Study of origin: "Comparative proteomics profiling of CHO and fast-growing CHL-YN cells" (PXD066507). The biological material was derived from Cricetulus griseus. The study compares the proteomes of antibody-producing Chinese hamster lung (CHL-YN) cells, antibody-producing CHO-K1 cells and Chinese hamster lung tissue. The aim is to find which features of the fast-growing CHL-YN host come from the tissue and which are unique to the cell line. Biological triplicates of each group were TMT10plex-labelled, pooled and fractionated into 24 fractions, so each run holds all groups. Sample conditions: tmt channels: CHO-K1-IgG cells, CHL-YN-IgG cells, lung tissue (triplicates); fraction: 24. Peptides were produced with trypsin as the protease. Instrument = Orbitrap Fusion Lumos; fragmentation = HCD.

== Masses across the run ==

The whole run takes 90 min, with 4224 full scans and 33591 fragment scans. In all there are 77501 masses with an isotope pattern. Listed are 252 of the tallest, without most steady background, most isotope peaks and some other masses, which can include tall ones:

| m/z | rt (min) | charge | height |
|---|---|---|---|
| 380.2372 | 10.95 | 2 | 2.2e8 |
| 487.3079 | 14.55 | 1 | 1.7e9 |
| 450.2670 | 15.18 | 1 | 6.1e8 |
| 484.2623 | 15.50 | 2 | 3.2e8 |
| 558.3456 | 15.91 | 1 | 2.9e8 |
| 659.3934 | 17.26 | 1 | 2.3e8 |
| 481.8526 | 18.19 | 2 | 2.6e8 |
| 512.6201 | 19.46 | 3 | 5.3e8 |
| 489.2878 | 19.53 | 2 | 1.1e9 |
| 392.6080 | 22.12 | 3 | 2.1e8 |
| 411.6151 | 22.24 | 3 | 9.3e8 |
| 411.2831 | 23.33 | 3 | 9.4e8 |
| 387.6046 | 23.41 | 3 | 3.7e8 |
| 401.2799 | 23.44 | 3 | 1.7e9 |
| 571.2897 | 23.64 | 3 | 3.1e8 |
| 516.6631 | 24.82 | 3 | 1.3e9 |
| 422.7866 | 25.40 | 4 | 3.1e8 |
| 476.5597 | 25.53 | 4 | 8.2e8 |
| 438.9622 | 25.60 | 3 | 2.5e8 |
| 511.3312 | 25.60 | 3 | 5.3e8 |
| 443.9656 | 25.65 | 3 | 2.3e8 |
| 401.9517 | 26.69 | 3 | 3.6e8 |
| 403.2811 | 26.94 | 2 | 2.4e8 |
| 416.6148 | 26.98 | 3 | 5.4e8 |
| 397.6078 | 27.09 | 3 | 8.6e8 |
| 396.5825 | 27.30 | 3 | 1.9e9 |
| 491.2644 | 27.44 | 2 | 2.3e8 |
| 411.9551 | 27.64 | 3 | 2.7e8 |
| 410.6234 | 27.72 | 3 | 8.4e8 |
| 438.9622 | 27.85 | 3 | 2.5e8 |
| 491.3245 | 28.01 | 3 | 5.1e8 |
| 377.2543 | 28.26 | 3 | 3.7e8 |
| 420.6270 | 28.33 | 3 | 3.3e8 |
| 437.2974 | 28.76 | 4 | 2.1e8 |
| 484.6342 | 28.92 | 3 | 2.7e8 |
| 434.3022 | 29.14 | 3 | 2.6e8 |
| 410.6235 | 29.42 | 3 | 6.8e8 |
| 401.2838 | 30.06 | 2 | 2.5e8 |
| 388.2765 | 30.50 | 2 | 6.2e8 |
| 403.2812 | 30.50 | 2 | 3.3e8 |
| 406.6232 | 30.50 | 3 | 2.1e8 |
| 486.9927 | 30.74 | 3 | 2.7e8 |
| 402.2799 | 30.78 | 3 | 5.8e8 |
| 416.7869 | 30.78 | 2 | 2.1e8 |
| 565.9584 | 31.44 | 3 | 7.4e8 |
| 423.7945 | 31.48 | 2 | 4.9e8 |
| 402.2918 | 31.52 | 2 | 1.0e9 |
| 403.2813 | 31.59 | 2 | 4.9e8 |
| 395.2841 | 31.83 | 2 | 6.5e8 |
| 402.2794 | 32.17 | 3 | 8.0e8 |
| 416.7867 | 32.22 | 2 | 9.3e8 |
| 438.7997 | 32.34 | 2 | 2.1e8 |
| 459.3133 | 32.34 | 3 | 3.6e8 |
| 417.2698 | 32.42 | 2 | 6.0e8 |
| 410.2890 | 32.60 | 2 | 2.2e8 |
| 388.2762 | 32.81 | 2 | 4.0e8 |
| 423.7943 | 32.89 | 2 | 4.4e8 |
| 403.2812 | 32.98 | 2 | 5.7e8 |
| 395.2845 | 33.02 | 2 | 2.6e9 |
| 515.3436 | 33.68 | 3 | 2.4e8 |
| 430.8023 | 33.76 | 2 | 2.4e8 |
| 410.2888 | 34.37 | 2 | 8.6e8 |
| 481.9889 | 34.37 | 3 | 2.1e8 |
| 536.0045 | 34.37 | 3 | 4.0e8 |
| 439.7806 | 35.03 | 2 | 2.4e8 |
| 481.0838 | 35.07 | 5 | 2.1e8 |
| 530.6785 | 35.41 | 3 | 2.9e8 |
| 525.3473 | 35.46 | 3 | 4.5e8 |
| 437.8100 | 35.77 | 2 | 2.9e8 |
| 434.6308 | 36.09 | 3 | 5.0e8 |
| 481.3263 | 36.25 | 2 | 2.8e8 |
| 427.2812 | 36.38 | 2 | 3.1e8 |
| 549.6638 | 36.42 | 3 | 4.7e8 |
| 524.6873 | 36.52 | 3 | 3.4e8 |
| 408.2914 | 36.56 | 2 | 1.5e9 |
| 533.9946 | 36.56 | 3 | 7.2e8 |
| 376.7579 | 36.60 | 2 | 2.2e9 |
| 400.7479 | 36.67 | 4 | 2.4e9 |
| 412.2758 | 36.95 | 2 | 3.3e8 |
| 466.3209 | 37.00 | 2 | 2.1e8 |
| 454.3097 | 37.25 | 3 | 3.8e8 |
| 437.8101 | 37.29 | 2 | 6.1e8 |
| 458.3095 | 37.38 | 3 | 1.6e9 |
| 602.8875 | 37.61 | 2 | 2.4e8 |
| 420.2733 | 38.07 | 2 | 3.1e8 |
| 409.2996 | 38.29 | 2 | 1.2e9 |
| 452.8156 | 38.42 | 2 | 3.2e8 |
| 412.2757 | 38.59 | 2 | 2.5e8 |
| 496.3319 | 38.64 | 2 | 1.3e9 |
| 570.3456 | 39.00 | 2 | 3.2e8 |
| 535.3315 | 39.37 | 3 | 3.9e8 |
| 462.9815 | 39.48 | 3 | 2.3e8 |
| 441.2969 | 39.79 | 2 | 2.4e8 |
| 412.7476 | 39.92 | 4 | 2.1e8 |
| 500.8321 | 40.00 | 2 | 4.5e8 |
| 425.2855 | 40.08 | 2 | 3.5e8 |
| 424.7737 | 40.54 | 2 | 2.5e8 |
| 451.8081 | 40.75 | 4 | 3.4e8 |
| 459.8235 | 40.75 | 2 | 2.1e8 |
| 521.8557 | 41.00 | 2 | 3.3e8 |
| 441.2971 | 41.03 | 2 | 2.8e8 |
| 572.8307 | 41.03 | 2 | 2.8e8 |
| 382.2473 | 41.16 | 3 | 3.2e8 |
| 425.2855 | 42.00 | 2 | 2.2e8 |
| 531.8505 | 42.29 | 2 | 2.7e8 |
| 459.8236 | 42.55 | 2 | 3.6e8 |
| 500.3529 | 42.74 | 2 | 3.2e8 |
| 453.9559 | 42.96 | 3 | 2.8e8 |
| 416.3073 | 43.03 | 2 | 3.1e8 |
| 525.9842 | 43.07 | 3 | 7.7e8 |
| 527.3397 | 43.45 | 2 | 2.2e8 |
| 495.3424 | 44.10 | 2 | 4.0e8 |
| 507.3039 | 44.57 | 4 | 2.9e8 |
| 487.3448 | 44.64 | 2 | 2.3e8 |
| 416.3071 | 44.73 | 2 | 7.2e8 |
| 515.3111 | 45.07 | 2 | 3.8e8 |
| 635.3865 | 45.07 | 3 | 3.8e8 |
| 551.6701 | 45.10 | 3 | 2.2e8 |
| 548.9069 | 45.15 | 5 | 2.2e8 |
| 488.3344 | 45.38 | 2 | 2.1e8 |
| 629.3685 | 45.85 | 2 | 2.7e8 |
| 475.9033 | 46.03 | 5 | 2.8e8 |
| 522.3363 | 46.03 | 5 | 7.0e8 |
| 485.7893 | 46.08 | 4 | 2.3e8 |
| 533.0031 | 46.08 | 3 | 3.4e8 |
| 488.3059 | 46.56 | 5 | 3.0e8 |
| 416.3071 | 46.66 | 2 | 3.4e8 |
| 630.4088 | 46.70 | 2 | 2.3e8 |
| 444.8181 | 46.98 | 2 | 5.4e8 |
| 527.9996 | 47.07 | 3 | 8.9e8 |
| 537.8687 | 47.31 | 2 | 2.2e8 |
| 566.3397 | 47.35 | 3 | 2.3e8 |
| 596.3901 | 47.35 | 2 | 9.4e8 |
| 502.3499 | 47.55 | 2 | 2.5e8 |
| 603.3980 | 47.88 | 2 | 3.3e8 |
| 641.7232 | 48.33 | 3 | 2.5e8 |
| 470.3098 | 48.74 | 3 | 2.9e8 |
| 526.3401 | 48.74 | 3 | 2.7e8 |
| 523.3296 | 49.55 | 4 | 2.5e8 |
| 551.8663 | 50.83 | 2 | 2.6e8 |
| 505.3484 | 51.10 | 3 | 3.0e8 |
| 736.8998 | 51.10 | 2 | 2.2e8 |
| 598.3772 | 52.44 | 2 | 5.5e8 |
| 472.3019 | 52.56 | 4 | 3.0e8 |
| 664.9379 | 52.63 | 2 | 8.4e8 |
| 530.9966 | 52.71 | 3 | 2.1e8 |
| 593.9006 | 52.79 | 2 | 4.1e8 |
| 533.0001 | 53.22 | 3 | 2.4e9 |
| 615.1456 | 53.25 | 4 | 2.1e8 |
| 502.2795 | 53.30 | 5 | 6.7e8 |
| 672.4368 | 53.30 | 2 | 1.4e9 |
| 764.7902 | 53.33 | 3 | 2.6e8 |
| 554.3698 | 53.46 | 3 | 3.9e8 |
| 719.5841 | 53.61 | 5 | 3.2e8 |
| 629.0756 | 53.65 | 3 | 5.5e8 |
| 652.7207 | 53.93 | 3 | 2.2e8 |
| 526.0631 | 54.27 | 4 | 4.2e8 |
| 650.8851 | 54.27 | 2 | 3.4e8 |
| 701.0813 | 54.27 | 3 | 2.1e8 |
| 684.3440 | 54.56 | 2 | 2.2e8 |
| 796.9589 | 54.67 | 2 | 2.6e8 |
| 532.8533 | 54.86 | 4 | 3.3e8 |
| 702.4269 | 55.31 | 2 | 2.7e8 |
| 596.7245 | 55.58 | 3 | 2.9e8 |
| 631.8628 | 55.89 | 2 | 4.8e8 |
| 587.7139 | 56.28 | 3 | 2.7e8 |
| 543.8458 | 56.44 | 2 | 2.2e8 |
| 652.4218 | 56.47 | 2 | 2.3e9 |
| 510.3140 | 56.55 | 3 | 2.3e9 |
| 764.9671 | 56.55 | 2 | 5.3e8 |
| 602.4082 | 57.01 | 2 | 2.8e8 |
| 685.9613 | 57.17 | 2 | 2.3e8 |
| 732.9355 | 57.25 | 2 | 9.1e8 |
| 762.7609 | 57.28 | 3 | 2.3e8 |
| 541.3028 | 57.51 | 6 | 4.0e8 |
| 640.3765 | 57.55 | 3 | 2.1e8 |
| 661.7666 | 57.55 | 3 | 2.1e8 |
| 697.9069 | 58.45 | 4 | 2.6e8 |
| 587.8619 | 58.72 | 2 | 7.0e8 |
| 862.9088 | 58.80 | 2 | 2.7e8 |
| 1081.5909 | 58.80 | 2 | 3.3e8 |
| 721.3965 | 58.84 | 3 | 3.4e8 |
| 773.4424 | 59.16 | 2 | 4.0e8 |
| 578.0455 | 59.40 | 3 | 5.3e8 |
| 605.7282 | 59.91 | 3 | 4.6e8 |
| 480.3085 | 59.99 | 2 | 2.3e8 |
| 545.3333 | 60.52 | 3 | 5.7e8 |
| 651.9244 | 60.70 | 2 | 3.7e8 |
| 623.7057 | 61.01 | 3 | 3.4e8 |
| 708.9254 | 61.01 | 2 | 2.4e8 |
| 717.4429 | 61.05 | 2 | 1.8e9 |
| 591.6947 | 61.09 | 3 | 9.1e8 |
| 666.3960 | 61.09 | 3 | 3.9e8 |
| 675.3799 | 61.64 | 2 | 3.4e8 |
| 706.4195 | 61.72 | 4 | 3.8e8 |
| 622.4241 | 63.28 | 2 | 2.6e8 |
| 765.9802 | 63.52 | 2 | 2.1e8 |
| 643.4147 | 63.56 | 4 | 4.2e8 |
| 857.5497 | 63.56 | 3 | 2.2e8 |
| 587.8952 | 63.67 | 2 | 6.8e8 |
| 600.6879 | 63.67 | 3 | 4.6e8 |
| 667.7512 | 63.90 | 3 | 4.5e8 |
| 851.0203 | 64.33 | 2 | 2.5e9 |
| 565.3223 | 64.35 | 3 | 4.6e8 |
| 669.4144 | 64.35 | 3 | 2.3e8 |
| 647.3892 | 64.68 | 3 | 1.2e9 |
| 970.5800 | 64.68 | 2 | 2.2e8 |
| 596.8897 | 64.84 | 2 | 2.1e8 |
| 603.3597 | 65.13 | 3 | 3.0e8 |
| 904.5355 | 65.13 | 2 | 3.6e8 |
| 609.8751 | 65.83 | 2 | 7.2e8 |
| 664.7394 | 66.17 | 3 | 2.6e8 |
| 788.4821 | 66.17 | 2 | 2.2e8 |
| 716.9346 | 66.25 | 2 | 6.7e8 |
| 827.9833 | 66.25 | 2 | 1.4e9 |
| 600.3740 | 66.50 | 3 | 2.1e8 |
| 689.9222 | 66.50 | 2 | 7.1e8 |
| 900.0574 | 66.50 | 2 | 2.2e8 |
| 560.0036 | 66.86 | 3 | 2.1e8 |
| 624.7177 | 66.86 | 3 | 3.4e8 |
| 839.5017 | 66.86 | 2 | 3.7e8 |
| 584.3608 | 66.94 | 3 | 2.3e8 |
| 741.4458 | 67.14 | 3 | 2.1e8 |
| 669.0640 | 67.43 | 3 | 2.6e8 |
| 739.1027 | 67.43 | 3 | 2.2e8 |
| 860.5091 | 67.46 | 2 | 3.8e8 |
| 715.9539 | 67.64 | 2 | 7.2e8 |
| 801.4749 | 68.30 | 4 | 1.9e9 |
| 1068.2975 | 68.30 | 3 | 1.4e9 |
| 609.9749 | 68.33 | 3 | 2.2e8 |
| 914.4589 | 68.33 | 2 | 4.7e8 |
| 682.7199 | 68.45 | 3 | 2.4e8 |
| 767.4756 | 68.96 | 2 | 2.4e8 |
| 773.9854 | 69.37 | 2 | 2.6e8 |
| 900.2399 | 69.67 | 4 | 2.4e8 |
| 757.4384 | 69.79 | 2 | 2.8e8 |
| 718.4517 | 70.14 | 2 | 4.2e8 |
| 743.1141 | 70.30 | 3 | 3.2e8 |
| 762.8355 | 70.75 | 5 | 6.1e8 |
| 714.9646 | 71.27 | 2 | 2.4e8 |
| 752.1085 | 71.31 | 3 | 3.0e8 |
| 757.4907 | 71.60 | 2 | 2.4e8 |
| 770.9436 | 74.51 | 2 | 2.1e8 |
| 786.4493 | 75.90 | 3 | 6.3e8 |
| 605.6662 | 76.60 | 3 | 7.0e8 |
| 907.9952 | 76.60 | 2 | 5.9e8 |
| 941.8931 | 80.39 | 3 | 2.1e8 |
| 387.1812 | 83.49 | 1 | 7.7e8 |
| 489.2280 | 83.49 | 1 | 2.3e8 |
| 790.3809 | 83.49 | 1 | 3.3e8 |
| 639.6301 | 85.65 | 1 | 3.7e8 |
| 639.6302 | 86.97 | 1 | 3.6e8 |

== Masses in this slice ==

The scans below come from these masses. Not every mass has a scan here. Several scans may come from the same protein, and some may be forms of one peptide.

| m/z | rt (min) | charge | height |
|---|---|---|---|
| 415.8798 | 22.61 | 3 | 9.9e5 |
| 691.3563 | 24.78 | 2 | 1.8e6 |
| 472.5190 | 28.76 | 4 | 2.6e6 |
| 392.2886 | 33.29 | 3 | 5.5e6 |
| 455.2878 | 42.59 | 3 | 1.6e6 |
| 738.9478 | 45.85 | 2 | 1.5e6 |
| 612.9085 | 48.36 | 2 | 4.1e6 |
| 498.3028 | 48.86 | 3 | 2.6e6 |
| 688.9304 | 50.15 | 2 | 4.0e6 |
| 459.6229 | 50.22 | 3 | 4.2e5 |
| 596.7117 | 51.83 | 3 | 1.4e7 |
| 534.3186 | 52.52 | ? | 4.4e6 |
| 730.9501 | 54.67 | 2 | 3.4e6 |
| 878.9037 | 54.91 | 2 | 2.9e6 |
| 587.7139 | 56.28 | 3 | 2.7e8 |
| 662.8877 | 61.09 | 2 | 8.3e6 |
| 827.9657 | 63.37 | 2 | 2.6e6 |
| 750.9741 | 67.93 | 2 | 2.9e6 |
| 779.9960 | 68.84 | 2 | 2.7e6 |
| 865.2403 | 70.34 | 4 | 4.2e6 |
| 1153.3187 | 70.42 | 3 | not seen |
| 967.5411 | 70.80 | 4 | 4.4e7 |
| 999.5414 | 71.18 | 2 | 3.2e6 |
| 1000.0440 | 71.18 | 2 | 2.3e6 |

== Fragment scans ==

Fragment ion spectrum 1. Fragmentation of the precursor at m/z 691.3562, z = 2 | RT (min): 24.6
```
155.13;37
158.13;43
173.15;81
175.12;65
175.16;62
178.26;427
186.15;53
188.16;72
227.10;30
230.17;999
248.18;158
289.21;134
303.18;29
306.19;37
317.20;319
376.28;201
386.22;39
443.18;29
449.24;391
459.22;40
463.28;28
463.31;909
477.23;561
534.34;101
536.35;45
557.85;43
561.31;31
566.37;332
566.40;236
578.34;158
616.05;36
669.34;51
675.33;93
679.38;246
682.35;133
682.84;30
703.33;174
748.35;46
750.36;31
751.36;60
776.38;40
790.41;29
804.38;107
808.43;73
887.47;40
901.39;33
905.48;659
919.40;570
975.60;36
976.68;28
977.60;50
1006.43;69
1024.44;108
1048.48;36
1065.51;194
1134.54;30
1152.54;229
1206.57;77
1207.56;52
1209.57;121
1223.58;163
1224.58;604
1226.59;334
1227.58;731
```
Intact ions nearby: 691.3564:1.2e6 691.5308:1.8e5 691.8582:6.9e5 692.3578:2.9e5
Candidate peptides:
#1 [+229.1629]-SC[+57.0215]PETDSK[+229.1629]	0.99
Source protein: Peroxisomal carnitine O-octanoyltransferase (H671_1g3423, A0A061IKE6)
Interpreted peaks: 227.10: internal PE, 230.17: intact tag, 289.21: a1+, 317.20: b1+, 376.28: y1+, 443.18: internal PETD, 449.24: a2+, 459.22: b2-H2O+, 463.31: y2+, 477.23: b2+, 561.31: y3-NH3+, 578.34: y3+, 675.33: a4+, 679.38: y4+, 682.35: parent-H2O++, 682.84: parent-NH3++, 703.33: b4+, 776.38: a5+, 790.41: y5-H2O+, 804.38: b5+, 808.43: y5+, 887.47: y6-H2O+, 901.39: b6-H2O+, 905.48: y6+, 919.40: b6+, 1006.43: b7+, 1048.48: y7-NH3+, 1065.51: y7+

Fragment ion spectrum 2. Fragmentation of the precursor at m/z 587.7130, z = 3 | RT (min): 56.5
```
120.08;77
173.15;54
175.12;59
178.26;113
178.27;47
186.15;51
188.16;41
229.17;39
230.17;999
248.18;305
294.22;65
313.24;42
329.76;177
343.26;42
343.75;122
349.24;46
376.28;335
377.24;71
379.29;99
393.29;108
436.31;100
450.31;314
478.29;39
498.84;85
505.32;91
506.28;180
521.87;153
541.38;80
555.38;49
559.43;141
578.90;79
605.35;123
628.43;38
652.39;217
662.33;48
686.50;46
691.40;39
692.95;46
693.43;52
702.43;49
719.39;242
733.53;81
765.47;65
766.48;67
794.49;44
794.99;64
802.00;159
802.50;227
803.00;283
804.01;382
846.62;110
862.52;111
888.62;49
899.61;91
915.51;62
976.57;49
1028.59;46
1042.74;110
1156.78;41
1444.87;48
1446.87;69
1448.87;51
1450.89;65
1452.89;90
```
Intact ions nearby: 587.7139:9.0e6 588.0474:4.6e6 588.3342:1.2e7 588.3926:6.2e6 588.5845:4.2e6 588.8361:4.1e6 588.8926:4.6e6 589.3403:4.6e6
Candidate peptides:
#1 [+229.1629]-FEVNPVLK[+229.1629]K[+229.1629]	0.95
Source protein: CTP synthase (Ctps1, A0A9J7F9Z8)
Interpreted peaks: 120.08: Imm-F, 230.17: intact tag, 349.24: a1+, 376.28: y1+, 377.24: b1+, 478.29: a2+, 506.28: b2+, 521.87: y5++, 578.90: y6++, 605.35: b3+, 628.43: y7++, 691.40: a4+, 692.95: y8++, 693.43: b8++, 719.39: b4+, 733.53: y2+, 846.62: y3+, 915.51: b6+, 1028.59: b7+, 1042.74: y5+, 1156.78: y6+
Probable co-eluting peptide: [+229.1629]-K[+229.1629]VVNPLFEK[+229.1629], 3+, precursor 587.71. Ions: 505.32: y2+, 652.39: y3+, 686.50: b2+, 765.47: y4+, 862.52: y5+, 899.61: b4+, 976.57: y6+

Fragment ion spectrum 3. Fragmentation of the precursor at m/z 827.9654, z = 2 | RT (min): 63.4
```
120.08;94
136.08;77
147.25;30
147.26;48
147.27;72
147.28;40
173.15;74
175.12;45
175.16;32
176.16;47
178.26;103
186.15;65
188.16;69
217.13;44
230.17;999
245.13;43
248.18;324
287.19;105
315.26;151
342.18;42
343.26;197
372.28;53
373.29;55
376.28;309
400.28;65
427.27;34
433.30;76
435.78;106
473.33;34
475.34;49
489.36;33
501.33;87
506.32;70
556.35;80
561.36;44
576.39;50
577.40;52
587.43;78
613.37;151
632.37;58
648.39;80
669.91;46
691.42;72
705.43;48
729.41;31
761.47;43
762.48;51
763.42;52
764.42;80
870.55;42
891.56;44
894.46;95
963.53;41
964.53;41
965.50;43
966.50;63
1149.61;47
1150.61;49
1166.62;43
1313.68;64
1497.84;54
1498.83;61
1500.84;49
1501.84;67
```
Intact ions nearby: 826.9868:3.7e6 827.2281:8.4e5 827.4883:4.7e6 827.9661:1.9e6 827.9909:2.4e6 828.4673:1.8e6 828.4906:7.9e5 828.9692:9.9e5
Candidate peptides:
#1 [+229.1629]-IYWSDLSQGK[+229.1629]	0.99
Source protein: Low-density lipoprotein receptor (LDLR, P35950)
Interpreted peaks: 136.08: Imm-Y, 230.17: intact tag, 315.26: a1+, 343.26: b1+, 376.28: y1+, 433.30: y2+, 506.32: b2+, 561.36: y3+, 648.39: y4+, 761.47: y5+, 894.46: b5+, 963.53: y7+, 964.53: y7+ M+1, 1149.61: y8+, 1150.61: y8+ M+1

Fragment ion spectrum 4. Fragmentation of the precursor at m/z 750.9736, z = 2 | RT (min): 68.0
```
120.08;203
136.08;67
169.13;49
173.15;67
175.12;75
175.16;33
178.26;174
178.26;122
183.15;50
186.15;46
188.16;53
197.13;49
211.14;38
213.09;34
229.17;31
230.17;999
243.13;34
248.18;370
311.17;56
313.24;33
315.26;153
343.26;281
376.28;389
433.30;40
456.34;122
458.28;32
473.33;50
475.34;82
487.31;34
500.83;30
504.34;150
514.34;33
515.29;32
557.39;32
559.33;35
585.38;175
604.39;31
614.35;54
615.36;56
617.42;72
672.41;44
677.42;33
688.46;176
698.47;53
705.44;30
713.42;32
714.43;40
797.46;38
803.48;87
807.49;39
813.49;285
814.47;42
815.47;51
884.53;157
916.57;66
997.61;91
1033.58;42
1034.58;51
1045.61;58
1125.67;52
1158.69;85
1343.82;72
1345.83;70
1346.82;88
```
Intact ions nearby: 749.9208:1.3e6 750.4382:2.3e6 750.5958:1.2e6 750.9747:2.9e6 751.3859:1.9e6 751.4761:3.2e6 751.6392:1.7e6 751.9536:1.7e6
Candidate peptides:
#1 [+229.1629]-LLELDALQK[+229.1629]	0.99
Source protein: CAP-Gly domain-containing linker protein 1 isoform X1 (Clip1, A0A9J7GTR7)
Interpreted peaks: 230.17: intact tag, 243.13: internal LE, 315.26: a1+, 343.26: b1+, 376.28: y1+, 456.34: b2+, 487.31: y2-NH3+, 504.34: y2+, 557.39: a3+, 585.38: b3+, 617.42: y3+, 688.46: y4+, 698.47: b4+, 803.48: y5+, 813.49: b5+, 884.53: b6+, 916.57: y6+, 997.61: b7+, 1045.61: y7+, 1125.67: b8+, 1158.69: y8+

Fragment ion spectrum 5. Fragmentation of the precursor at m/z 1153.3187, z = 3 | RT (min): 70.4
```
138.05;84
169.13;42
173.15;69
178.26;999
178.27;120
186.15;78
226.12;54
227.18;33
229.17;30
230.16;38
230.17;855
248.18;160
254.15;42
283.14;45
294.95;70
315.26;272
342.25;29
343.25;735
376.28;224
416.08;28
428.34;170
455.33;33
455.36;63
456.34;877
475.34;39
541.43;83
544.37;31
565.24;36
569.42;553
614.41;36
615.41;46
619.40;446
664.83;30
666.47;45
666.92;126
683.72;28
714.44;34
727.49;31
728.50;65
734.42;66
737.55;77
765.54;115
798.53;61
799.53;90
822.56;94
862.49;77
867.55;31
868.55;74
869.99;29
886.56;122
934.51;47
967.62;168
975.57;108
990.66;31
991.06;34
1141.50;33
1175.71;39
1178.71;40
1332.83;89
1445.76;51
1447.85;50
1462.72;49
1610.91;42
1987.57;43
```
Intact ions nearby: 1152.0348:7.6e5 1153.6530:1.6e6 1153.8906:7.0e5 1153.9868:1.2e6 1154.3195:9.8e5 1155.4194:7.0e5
Candidate peptides:
#1 [+229.1629]-LILPVGPAGGNQMLEQYDK[+229.1629]LQDGSVK[+229.1629]	0.99
Source protein: Protein-L-isoaspartate O-methyltransferase (H671_2g5640, A0A061IK25)
Interpreted peaks: 226.12: internal GPA, 227.18: internal IL, 230.17: intact tag, 254.15: internal PVG, 283.14: internal GPAG, 315.26: a1+, 343.25: b1+, 376.28: y1+, 428.34: a2+, 456.34: b2+, 475.34: y2+, 541.43: a3+, 569.42: b3+, 619.40: y4+, 666.47: b4+, 666.92: y8++, 714.44: internal DK[+229.1629]LQ, 734.42: y5+, 737.55: a5+, 765.54: b5+, 822.56: b6+, 862.49: y6+, 869.99: y11++, 934.51: y12++, 975.57: y7+, 990.66: b8+, 991.06: y13++, 1332.83: y8+, 1447.85: y9+, 1610.91: y10+

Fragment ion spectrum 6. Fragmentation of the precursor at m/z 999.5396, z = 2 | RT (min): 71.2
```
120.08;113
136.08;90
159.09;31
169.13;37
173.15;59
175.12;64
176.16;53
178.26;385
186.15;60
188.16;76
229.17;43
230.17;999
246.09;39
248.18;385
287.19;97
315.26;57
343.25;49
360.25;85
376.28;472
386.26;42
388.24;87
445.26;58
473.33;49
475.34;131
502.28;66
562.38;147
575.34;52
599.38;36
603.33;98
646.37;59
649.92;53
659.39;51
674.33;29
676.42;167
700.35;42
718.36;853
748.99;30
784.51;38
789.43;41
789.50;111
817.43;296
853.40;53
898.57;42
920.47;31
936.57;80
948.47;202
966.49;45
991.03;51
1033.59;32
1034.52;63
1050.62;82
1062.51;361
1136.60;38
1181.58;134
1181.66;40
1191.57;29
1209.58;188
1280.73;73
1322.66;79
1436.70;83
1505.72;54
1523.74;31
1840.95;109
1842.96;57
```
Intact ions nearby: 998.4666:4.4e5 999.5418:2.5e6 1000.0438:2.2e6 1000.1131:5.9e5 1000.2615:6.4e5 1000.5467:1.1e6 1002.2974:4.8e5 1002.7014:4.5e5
Candidate peptides:
#1 [+229.1629]-GTGGTDVMNFLNSVK[+229.1629]	0.99
Source protein: Indoleamine 2,3-dioxygenase 1 (I79_009688, G3HGG2)
Interpreted peaks: 120.08: Imm-F, 230.17: intact tag, 246.09: internal MN, 287.19: b1+, 360.25: a2+, 376.28: y1+, 388.24: b2+, 445.26: b3+, 475.34: y2+, 502.28: b4+, 562.38: y3+, 575.34: a5+, 603.33: b5+, 659.39: y4-NH3+, 676.42: y4+, 700.35: b6-H2O+, 718.36: b6+, 789.43: a7+, 789.50: y5+, 817.43: b7+, 920.47: a8+, 936.57: y6+, 948.47: b8+, 991.03: parent-NH3++, 1033.59: y7-NH3+, 1034.52: a9+, 1050.62: y7+, 1062.51: b9+, 1181.58: a10+, 1181.66: y8+, 1191.57: b10-H2O+, 1209.58: b10+, 1280.73: y9+, 1322.66: b11+, 1436.70: b12+, 1505.72: b13-H2O+, 1523.74: b13+

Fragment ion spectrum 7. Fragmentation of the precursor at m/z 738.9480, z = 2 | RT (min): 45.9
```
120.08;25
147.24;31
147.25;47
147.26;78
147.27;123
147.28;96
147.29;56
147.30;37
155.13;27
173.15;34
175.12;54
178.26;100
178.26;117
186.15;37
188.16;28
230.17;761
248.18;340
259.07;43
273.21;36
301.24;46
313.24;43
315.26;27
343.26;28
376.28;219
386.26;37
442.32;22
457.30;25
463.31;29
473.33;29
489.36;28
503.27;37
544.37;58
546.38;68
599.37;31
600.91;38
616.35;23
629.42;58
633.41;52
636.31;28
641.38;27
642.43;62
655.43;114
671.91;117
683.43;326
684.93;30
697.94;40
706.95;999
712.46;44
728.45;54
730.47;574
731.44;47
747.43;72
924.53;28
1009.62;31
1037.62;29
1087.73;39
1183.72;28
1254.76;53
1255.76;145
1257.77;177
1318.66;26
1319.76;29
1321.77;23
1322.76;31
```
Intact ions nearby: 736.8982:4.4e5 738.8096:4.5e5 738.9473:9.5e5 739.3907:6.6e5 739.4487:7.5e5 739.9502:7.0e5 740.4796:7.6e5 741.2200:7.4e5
Candidate peptides:
#1 [+42.0106]-SM[+15.9949]LK[+229.1629]PSGLK[+229.1629]	0.99
Source protein: CAP-Gly domain-containing linker protein 1 isoform X1 (Clip1, A0A9J7GTR7)
Interpreted peaks: 230.17: intact tag, 259.07: b2-H2O+, 376.28: y1+, 489.36: y2+, 544.37: y6++, 546.38: y3+, 599.37: internal K[+229.1629]PSG, 600.91: y7++, 633.41: y4+, 655.43: internal LK[+229.1629]PS, 683.43: b4-CH4SO+, 706.95: parent-CH4SO++, 712.46: y5-H2O+, 730.47: y5+, 747.43: b4+, 924.53: b7-CH4SO+, 1037.62: b8-CH4SO+, 1087.73: y6+

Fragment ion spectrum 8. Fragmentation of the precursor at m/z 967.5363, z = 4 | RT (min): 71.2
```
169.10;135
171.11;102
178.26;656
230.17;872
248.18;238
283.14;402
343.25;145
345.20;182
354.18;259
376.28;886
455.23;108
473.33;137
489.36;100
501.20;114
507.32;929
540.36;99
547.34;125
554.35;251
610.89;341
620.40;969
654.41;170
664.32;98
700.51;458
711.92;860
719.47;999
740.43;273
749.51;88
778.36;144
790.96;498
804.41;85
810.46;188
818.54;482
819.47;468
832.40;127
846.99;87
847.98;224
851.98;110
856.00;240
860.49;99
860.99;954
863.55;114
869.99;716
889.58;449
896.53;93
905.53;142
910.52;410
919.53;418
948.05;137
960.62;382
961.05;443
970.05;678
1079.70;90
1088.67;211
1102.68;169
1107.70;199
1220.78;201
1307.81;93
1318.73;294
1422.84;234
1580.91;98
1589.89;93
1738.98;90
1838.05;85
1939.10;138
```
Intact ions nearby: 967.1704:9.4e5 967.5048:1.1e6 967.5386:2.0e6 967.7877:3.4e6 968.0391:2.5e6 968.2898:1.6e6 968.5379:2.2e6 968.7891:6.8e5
Candidate peptides: not identified

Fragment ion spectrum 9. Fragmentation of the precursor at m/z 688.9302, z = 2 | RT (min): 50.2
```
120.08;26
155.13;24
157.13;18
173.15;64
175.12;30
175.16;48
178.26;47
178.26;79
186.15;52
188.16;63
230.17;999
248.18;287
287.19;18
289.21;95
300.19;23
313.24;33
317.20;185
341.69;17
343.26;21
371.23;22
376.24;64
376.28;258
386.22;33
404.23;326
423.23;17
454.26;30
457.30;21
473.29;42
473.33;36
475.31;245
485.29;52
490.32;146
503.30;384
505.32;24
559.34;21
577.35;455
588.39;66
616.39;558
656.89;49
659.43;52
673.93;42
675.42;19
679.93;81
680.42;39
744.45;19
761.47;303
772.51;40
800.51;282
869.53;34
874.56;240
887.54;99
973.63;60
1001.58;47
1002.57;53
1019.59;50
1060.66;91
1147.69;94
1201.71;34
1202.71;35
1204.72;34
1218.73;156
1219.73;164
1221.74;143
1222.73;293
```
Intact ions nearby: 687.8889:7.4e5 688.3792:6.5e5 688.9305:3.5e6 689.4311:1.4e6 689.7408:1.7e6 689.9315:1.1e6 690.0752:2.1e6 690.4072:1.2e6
Candidate peptides:
#1 [+229.1629]-SSVLAISNK[+229.1629]	0.99
Source protein: Nuclear pore complex protein Nup214 (Nup214, A0A9J7JWP6)
Interpreted peaks: 230.17: intact tag, 289.21: a1+, 300.19: internal SVL, 317.20: b1+, 371.23: internal SVLA, 376.24: a2+, 376.28: y1+, 386.22: b2-H2O+, 404.23: b2+, 473.29: y2-NH3+, 475.31: a3+, 485.29: b3-H2O+, 490.32: y2+, 503.30: b3+, 559.34: y3-H2O+, 577.35: y3+, 588.39: a4+, 616.39: b4+, 679.93: parent-H2O++, 680.42: parent-NH3++, 744.45: y5-NH3+, 761.47: y5+, 772.51: a6+, 800.51: b6+, 869.53: b7-H2O+, 874.56: y6+, 887.54: b7+, 973.63: y7+, 1001.58: b8+, 1060.66: y8+

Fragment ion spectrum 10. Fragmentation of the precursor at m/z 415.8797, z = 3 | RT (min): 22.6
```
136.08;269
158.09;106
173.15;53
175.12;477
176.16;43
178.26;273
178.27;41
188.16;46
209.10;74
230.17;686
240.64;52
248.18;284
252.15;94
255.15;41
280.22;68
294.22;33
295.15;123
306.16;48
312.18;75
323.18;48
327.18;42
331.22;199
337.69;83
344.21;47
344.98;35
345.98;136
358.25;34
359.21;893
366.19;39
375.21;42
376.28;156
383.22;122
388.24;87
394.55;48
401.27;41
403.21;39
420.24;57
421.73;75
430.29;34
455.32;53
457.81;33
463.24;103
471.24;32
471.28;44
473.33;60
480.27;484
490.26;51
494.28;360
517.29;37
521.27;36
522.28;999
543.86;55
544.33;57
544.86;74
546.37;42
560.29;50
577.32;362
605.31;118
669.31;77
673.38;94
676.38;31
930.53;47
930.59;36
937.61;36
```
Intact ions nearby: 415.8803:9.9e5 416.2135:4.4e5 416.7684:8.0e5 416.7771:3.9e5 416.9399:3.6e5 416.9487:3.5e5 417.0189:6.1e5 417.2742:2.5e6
Candidate peptides:
#1 [+229.1629]-EYM[+15.9949]PPAHR	0.98
Source protein: Indoleamine 2,3-dioxygenase 1 (I79_009688, G3HGG2)
Interpreted peaks: 136.08: Imm-Y, 158.09: y1-NH3+, 175.12: y1+, 209.10: internal AH, 230.17: intact tag, 240.64: y4++, 295.15: y2-NH3+, 306.16: internal PAH, 312.18: y2+, 331.22: a1+, 359.21: b1+, 366.19: y3-NH3+, 383.22: y3+, 394.55: parent-CH4SO+++, 403.21: internal PPAH, 463.24: y4-NH3+, 480.27: y4+, 494.28: a2+, 522.28: b2+, 560.29: y5-NH3+, 577.32: y5+, 605.31: b3-CH4SO+, 669.31: b3+

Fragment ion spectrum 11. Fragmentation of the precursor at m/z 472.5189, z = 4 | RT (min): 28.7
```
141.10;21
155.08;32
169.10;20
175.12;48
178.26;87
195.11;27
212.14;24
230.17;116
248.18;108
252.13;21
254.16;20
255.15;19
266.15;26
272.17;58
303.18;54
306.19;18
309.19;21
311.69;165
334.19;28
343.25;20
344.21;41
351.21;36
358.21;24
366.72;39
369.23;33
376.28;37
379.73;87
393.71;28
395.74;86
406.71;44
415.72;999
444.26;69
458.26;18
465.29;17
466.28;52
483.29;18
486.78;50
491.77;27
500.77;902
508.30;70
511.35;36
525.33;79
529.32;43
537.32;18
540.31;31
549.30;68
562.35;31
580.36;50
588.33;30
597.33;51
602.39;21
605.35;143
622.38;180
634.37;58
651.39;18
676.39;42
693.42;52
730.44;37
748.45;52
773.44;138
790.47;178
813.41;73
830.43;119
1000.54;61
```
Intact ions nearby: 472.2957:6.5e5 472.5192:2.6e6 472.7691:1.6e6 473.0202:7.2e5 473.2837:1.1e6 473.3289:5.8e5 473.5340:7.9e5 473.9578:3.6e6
Candidate peptides:
#1 [+229.1629]-RGGGGTDLGPPAPPRPR	0.99
Source protein: RNA methyltransferase (Mepce, A0A3L7HLY4)
Interpreted peaks: 141.10: internal PA-CO, 155.08: internal GP, 169.10: internal PA, 175.12: y1+, 195.11: internal PP, 230.17: intact tag, 252.13: internal GPP, 254.16: y2-H2O+, 255.15: y2-NH3+, 266.15: internal PPA, 272.17: y2+, 303.18: y5-NH3++, 311.69: y5++, 351.21: internal PPR, 358.21: b6++, 395.74: y7++, 406.71: b7-H2O++, 415.72: b7++, 444.26: y8++, 483.29: b3-NH3+, 491.77: b9-H2O++, 500.77: b9++, 508.30: y4-NH3+, 525.33: y4+, 529.32: y10++, 540.31: b4-NH3+, 549.30: b10++, 597.33: b5-NH3+, 605.35: y5-NH3+, 622.38: y5+, 676.39: y6-NH3+, 693.42: y6+, 773.44: y7-NH3+, 790.47: y7+, 813.41: b7-NH3+, 830.43: b7+, 1000.54: b9+

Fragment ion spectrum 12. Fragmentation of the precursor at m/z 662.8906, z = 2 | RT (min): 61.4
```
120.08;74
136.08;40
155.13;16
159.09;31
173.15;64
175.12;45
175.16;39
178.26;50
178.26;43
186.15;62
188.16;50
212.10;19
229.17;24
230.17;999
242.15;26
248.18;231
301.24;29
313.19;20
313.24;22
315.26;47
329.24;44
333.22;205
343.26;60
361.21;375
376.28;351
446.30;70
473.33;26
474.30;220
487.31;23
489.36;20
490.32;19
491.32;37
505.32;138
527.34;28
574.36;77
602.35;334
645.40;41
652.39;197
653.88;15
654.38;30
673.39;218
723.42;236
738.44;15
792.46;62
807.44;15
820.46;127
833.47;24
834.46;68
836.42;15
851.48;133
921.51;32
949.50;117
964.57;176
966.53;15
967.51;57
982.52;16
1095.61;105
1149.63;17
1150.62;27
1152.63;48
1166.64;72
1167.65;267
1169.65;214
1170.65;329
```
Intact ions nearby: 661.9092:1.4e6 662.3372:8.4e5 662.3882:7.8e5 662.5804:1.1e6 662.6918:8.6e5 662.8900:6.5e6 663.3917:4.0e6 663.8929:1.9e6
Candidate peptides:
#1 [+229.1629]-MLQAFEK[+229.1629]	0.99
Source protein: Peroxisomal carnitine O-octanoyltransferase (H671_1g3423, A0A061IKE6)
Interpreted peaks: 120.08: Imm-F, 230.17: intact tag, 242.15: internal LQ, 313.19: internal LQA, 333.22: a1+, 361.21: b1+, 376.28: y1+, 446.30: a2+, 474.30: b2+, 487.31: y2-H2O+, 505.32: y2+, 574.36: a3+, 602.35: b3+, 645.40: a4+, 652.39: y3+, 653.88: parent-H2O++, 654.38: parent-NH3++, 673.39: b4+, 723.42: y4+, 792.46: a5+, 820.46: b5+, 833.47: y5-H2O+, 834.46: y5-NH3+, 851.48: y5+, 921.51: a6+, 949.50: b6+, 964.57: y6+

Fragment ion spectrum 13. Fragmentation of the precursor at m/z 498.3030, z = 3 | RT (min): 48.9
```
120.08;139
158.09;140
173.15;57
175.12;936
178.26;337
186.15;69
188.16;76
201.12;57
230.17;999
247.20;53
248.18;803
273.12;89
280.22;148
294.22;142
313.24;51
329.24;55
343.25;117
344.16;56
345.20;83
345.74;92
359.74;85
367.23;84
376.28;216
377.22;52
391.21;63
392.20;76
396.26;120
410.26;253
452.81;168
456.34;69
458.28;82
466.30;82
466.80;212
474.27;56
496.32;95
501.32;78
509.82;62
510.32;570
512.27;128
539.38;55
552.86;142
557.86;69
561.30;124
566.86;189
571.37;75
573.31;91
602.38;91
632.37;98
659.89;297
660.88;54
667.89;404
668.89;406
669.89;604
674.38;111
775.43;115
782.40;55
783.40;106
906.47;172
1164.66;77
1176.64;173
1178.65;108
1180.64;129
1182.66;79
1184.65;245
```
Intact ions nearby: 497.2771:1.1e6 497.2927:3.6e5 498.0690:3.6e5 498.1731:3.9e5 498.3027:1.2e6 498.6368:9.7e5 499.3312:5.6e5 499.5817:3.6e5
Candidate peptides:
#1 [+229.1629]-K[+229.1629]MTLSLADR	0.99
Source protein: RNA polymerase-associated protein LEO1 (I79_000125, G3GRH6)
Interpreted peaks: 158.09: y1-NH3+, 175.12: y1+, 230.17: intact tag, 273.12: y2-NH3+, 294.22: b1++, 344.16: y3-NH3+, 359.74: b2++, 410.26: b3++, 466.80: b4++, 474.27: y4+, 501.32: b5-H2O++, 510.32: b5++, 557.86: b6-H2O++, 561.30: y5+, 566.86: b6++, 602.38: b7++, 659.89: b8++, 674.38: y6+, 775.43: y7+, 906.47: y8+

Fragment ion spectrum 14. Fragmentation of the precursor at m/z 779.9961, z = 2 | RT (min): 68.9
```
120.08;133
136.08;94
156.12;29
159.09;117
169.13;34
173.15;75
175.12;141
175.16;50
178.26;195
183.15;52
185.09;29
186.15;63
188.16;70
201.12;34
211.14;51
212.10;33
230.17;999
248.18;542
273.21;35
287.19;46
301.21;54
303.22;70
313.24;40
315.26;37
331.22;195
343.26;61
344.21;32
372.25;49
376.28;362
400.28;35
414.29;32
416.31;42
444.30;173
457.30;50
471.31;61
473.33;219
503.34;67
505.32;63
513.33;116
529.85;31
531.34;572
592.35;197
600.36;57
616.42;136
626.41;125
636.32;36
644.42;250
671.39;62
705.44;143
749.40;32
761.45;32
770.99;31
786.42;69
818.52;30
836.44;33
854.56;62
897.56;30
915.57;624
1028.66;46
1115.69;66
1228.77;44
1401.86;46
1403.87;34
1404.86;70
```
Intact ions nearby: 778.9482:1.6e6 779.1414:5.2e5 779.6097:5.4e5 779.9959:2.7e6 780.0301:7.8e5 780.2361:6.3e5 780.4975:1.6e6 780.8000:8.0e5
Candidate peptides:
#1 [+229.1629]-TLSIPILSEK[+229.1629]	0.99
Source protein: RNA polymerase-associated protein LEO1 (I79_000125, G3GRH6)
Interpreted peaks: 183.15: internal IP-CO, 201.12: internal LS, 211.14: internal IP, 230.17: intact tag, 303.22: a1+, 331.22: b1+, 376.28: y1+, 416.31: a2+, 444.30: b2+, 503.34: a3+, 505.32: y2+, 513.33: b3-H2O+, 531.34: b3+, 592.35: y3+, 616.42: a4+, 626.41: b4-H2O+, 644.42: b4+, 705.44: y4+, 770.99: parent-H2O++, 818.52: y5+, 854.56: b6+, 897.56: y6-H2O+, 915.57: y6+, 1028.66: y7+, 1115.69: y8+, 1228.77: y9+

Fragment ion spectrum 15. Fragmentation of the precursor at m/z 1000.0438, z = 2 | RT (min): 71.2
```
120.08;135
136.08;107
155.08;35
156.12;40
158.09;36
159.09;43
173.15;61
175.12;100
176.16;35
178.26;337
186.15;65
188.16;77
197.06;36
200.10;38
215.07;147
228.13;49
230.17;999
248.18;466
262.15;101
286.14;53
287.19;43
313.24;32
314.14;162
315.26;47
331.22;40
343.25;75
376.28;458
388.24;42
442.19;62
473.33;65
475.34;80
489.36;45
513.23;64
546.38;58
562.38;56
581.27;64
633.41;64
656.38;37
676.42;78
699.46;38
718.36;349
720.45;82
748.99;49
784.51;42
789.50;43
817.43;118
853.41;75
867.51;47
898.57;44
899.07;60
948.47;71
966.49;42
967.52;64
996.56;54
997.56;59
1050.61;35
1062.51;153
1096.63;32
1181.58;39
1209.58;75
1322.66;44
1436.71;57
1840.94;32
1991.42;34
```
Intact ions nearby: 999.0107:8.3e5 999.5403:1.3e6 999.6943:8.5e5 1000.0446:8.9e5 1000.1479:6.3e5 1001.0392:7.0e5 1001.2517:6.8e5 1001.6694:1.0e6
Candidate peptides:
#1 [+229.1629]-GTGGTDVMNFLNSVK[+229.1629] picked at isotope +1	0.99
Source protein: Indoleamine 2,3-dioxygenase 1 (I79_009688, G3HGG2)
Interpreted peaks: 120.08: Imm-F, 230.17: intact tag, 287.19: b1+, 376.28: y1+, 388.24: b2+, 475.34: y2+, 562.38: y3+, 676.42: y4+, 718.36: b6+, 789.50: y5+, 817.43: b7+, 948.47: b8+, 1050.61: y7+, 1062.51: b9+, 1181.58: a10+, 1209.58: b10+, 1322.66: b11+, 1436.71: b12+

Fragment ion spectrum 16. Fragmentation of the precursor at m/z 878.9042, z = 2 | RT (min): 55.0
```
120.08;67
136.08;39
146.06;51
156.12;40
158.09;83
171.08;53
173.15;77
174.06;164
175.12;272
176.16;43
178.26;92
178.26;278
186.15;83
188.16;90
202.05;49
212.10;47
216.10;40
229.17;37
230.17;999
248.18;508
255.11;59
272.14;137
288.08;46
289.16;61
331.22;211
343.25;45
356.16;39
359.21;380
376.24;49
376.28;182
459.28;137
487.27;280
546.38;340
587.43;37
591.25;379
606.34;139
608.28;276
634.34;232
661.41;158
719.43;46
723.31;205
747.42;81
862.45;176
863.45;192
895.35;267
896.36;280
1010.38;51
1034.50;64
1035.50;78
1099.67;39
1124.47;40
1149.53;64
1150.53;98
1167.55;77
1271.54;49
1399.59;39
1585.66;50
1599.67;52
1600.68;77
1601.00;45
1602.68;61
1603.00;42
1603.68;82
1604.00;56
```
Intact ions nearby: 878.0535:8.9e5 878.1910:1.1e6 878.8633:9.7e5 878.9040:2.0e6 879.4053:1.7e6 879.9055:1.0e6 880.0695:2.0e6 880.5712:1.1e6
Candidate peptides: no reliable match

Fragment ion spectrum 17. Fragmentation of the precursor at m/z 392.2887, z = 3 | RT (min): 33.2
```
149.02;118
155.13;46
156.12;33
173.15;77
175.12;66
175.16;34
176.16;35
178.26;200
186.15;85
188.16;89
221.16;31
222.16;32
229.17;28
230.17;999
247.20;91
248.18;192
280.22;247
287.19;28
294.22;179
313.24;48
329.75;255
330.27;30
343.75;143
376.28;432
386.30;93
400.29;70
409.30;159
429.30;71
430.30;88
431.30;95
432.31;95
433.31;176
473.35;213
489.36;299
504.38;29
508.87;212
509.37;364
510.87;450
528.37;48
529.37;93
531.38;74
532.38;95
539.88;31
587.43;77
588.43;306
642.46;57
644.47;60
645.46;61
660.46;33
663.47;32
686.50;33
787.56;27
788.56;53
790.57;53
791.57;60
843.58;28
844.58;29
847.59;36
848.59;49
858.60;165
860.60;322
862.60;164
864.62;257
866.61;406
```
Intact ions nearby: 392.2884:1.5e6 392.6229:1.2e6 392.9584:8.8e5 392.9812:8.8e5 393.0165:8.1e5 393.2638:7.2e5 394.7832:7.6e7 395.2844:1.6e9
Candidate peptides: no reliable match

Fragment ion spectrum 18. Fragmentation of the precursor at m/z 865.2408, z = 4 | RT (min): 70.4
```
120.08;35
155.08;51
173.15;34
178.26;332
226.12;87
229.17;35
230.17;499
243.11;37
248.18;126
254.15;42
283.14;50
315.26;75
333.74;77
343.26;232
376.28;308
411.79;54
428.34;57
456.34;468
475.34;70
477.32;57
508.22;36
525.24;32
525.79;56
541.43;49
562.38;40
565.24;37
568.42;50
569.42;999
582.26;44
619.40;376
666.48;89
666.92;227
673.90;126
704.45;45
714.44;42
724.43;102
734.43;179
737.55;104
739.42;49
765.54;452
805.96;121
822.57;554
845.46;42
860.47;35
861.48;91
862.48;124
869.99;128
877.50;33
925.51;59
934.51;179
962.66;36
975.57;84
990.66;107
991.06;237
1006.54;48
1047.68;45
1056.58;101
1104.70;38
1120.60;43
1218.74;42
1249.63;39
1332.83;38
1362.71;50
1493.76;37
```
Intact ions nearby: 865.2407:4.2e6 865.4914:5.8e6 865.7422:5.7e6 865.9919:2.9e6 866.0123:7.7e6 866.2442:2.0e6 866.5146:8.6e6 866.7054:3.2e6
Same neutral mass as scan 5, at another charge and at about the same time. Shared peaks include scan 5's y5+, y6+, y7+, y8+, y8++, y11++, y12++ and y13++.
Candidate peptides:
#1 [+229.1629]-LILPVGPAGGNQMLEQYDK[+229.1629]LQDGSVK[+229.1629]	0.99
Source protein: Protein-L-isoaspartate O-methyltransferase (H671_2g5640, A0A061IK25)
Interpreted peaks: 155.08: internal GP, 226.12: internal GPA, 230.17: intact tag, 243.11: internal NQ, 254.15: internal PVG, 283.14: internal GPAG, 315.26: a1+, 343.26: b1+, 376.28: y1+, 428.34: a2+, 456.34: b2+, 475.34: y2+, 525.24: internal PAGGNQ, 541.43: a3+, 562.38: y3+, 569.42: b3+, 619.40: y4+, 666.48: b4+, 666.92: y8++, 714.44: internal DK[+229.1629]LQ, 724.43: y9++, 734.43: y5+, 737.55: a5+, 765.54: b5+, 805.96: y10++, 822.57: b6+, 845.46: y6-NH3+, 861.48: y11-NH3++, 862.48: y6+, 869.99: y11++, 925.51: y12-H2O++, 934.51: y12++, 962.66: a8+, 975.57: y7+, 990.66: b8+, 991.06: y13++, 1047.68: b9+, 1056.58: y14++, 1104.70: b10+, 1120.60: y15++, 1218.74: b11+, 1332.83: y8+

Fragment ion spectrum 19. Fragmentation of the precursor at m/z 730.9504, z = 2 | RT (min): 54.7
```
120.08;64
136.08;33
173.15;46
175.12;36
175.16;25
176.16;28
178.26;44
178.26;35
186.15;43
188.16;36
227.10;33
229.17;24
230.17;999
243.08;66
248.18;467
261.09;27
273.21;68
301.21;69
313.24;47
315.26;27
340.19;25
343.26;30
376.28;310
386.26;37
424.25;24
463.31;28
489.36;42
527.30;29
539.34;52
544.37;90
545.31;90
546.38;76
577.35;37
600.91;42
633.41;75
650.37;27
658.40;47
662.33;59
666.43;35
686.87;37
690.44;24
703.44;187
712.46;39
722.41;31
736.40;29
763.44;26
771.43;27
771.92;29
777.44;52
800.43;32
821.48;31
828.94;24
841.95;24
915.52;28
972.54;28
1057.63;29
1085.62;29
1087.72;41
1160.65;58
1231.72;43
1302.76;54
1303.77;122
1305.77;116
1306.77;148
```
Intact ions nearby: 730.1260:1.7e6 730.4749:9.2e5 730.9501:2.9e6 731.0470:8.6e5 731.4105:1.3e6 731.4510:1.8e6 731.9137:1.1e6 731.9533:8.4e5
Relative to scan 7, this peptide measures about 16.00 Da lighter. The peaks in common include that scan's y1+, y2+, y3+, y4+, y6+, y6++ and y7++.
Candidate peptides:
#1 [+42.0106]-SMLK[+229.1629]PSGLK[+229.1629]	0.99
Source protein: CAP-Gly domain-containing linker protein 1 isoform X1 (Clip1, A0A9J7GTR7)
Interpreted peaks: 230.17: intact tag, 243.08: b2-H2O+, 261.09: b2+, 376.28: y1+, 489.36: y2+, 544.37: y6++, 546.38: y3+, 600.91: y7++, 633.41: y4+, 666.43: y8++, 712.46: y5-H2O+, 915.52: b6+, 972.54: b7+, 1057.63: a8+, 1085.62: b8+, 1087.72: y6+

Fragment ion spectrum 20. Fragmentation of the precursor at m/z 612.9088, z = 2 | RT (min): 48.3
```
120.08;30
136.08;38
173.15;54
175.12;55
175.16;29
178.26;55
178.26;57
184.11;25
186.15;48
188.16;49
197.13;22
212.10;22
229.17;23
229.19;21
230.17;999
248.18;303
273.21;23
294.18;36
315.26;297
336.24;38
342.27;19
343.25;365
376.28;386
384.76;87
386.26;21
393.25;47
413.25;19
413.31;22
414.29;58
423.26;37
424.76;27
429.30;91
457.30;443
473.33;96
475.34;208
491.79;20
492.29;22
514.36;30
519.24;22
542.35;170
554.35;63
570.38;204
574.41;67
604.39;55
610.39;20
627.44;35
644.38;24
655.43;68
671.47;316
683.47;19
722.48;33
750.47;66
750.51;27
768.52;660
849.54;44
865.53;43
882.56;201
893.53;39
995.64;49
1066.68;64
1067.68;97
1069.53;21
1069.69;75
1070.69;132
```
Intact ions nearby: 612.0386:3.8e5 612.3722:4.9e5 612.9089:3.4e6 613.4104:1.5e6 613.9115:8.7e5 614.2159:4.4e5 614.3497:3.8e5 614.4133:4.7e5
Candidate peptides:
#1 [+229.1629]-INPPVVK[+229.1629]	0.99
Source protein: Nuclear pore complex protein Nup214 (Nup214, A0A9J7JWP6)
Interpreted peaks: 184.11: internal NP-CO, 197.13: internal PV, 212.10: internal NP, 230.17: intact tag, 294.18: internal PPV, 315.26: a1+, 336.24: y4++, 343.25: b1+, 376.28: y1+, 384.76: y5++, 393.25: internal PPVV, 429.30: a2+, 457.30: b2+, 475.34: y2+, 554.35: b3+, 574.41: y3+, 604.39: parent-NH3++, 671.47: y4+, 722.48: a5+, 750.47: b5+, 768.52: y5+, 849.54: b6+, 865.53: y6-NH3+, 882.56: y6+

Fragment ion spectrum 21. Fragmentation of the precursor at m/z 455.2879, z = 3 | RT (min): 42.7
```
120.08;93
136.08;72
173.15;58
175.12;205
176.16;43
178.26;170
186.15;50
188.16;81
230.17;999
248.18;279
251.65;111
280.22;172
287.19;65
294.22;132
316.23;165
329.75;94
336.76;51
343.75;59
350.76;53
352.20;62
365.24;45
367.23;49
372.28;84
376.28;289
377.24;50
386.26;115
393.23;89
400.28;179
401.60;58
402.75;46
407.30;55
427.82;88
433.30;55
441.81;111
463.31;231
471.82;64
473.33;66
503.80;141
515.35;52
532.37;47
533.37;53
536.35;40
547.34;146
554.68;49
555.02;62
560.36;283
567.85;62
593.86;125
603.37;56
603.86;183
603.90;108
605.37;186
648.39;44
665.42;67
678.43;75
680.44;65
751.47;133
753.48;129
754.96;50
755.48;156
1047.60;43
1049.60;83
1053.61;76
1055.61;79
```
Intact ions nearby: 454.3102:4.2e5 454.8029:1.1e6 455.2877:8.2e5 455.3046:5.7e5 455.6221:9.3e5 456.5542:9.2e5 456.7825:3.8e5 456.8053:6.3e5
Candidate peptides:
#1 [+229.1629]-GIFTRPSK[+229.1629]	0.99
Source protein: CAP-Gly domain-containing linker protein 1 isoform X1 (Clip1, A0A9J7GTR7)
Interpreted peaks: 120.08: Imm-F, 230.17: intact tag, 287.19: b1+, 372.28: a2+, 376.28: y1+, 400.28: b2+, 402.75: b5++, 463.31: y2+, 547.34: b3+, 560.36: y3+, 648.39: b4+

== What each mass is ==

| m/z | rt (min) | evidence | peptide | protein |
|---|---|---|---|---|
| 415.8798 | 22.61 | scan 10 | [+229.1629]-EYM[+15.9949]PPAHR | Indoleamine 2,3-dioxygenase 1 (G3HGG2) |
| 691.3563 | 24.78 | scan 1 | [+229.1629]-SC[+57.0215]PETDSK[+229.1629] | Peroxisomal carnitine O-octanoyltransferase (A0A061IKE6) |
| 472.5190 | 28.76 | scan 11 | [+229.1629]-RGGGGTDLGPPAPPRPR | Mepce |
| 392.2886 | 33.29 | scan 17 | not assigned | - |
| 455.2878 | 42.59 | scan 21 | [+229.1629]-GIFTRPSK[+229.1629] | Clip1 |
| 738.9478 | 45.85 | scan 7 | [+42.0106]-SM[+15.9949]LK[+229.1629]PSGLK[+229.1629] | Clip1 |
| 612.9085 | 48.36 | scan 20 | [+229.1629]-INPPVVK[+229.1629] | Nup214 |
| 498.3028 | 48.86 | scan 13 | [+229.1629]-K[+229.1629]MTLSLADR | RNA polymerase-associated protein LEO1 (G3GRH6) |
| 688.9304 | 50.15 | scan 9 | [+229.1629]-SSVLAISNK[+229.1629] | Nup214 |
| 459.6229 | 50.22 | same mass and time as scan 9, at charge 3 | [+229.1629]-SSVLAISNK[+229.1629] | Nup214 |
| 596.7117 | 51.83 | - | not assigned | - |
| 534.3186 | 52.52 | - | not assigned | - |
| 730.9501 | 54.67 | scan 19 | [+42.0106]-SMLK[+229.1629]PSGLK[+229.1629] | Clip1 |
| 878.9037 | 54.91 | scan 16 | not assigned | - |
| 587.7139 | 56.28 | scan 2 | [+229.1629]-FEVNPVLK[+229.1629]K[+229.1629] | Ctps1 |
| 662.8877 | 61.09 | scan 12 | [+229.1629]-MLQAFEK[+229.1629] | Peroxisomal carnitine O-octanoyltransferase (A0A061IKE6) |
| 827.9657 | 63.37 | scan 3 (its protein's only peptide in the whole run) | [+229.1629]-IYWSDLSQGK[+229.1629] | LDLR (rests on one peptide) |
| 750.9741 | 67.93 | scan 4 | [+229.1629]-LLELDALQK[+229.1629] | Clip1 |
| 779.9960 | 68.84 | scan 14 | [+229.1629]-TLSIPILSEK[+229.1629] | RNA polymerase-associated protein LEO1 (G3GRH6) |
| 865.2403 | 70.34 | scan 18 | [+229.1629]-LILPVGPAGGNQMLEQYDK[+229.1629]LQDGSVK[+229.1629] | Protein-L-isoaspartate O-methyltransferase (A0A061IK25) |
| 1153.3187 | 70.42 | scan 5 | [+229.1629]-LILPVGPAGGNQMLEQYDK[+229.1629]LQDGSVK[+229.1629] | Protein-L-isoaspartate O-methyltransferase (A0A061IK25) |
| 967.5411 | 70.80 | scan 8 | not assigned | - |
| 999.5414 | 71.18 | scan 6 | [+229.1629]-GTGGTDVMNFLNSVK[+229.1629] | Indoleamine 2,3-dioxygenase 1 (G3HGG2) |
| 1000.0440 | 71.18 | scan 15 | [+229.1629]-GTGGTDVMNFLNSVK[+229.1629] picked at isotope +1 | Indoleamine 2,3-dioxygenase 1 (G3HGG2) |

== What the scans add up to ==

- Scans 1 and 12: 2 peptides of Peroxisomal carnitine O-octanoyltransferase (H671_1g3423, A0A061IKE6). These scans cover residues 675-681 and 775-782 of its 804 residues.
- Scans 4, 7, 19 and 21: 3 peptides of CAP-Gly domain-containing linker protein 1 isoform X1 (Clip1, A0A9J7GTR7). These scans cover residues 2-10, 116-123 and 772-780 of its 2193 residues.
- Scans 6, 10 and 15: 2 peptides of Indoleamine 2,3-dioxygenase 1 (I79_009688, G3HGG2). These scans cover residues 466-473 and 542-556 of its 567 residues.
- Scans 9 and 20: 2 peptides of Nuclear pore complex protein Nup214 (Nup214, A0A9J7JWP6). These scans cover residues 39-47 and 666-672 of its 2079 residues.
- Scans 13 and 14: 2 peptides of RNA polymerase-associated protein LEO1 (I79_000125, G3GRH6). These scans cover residues 346-354 and 620-629 of its 760 residues.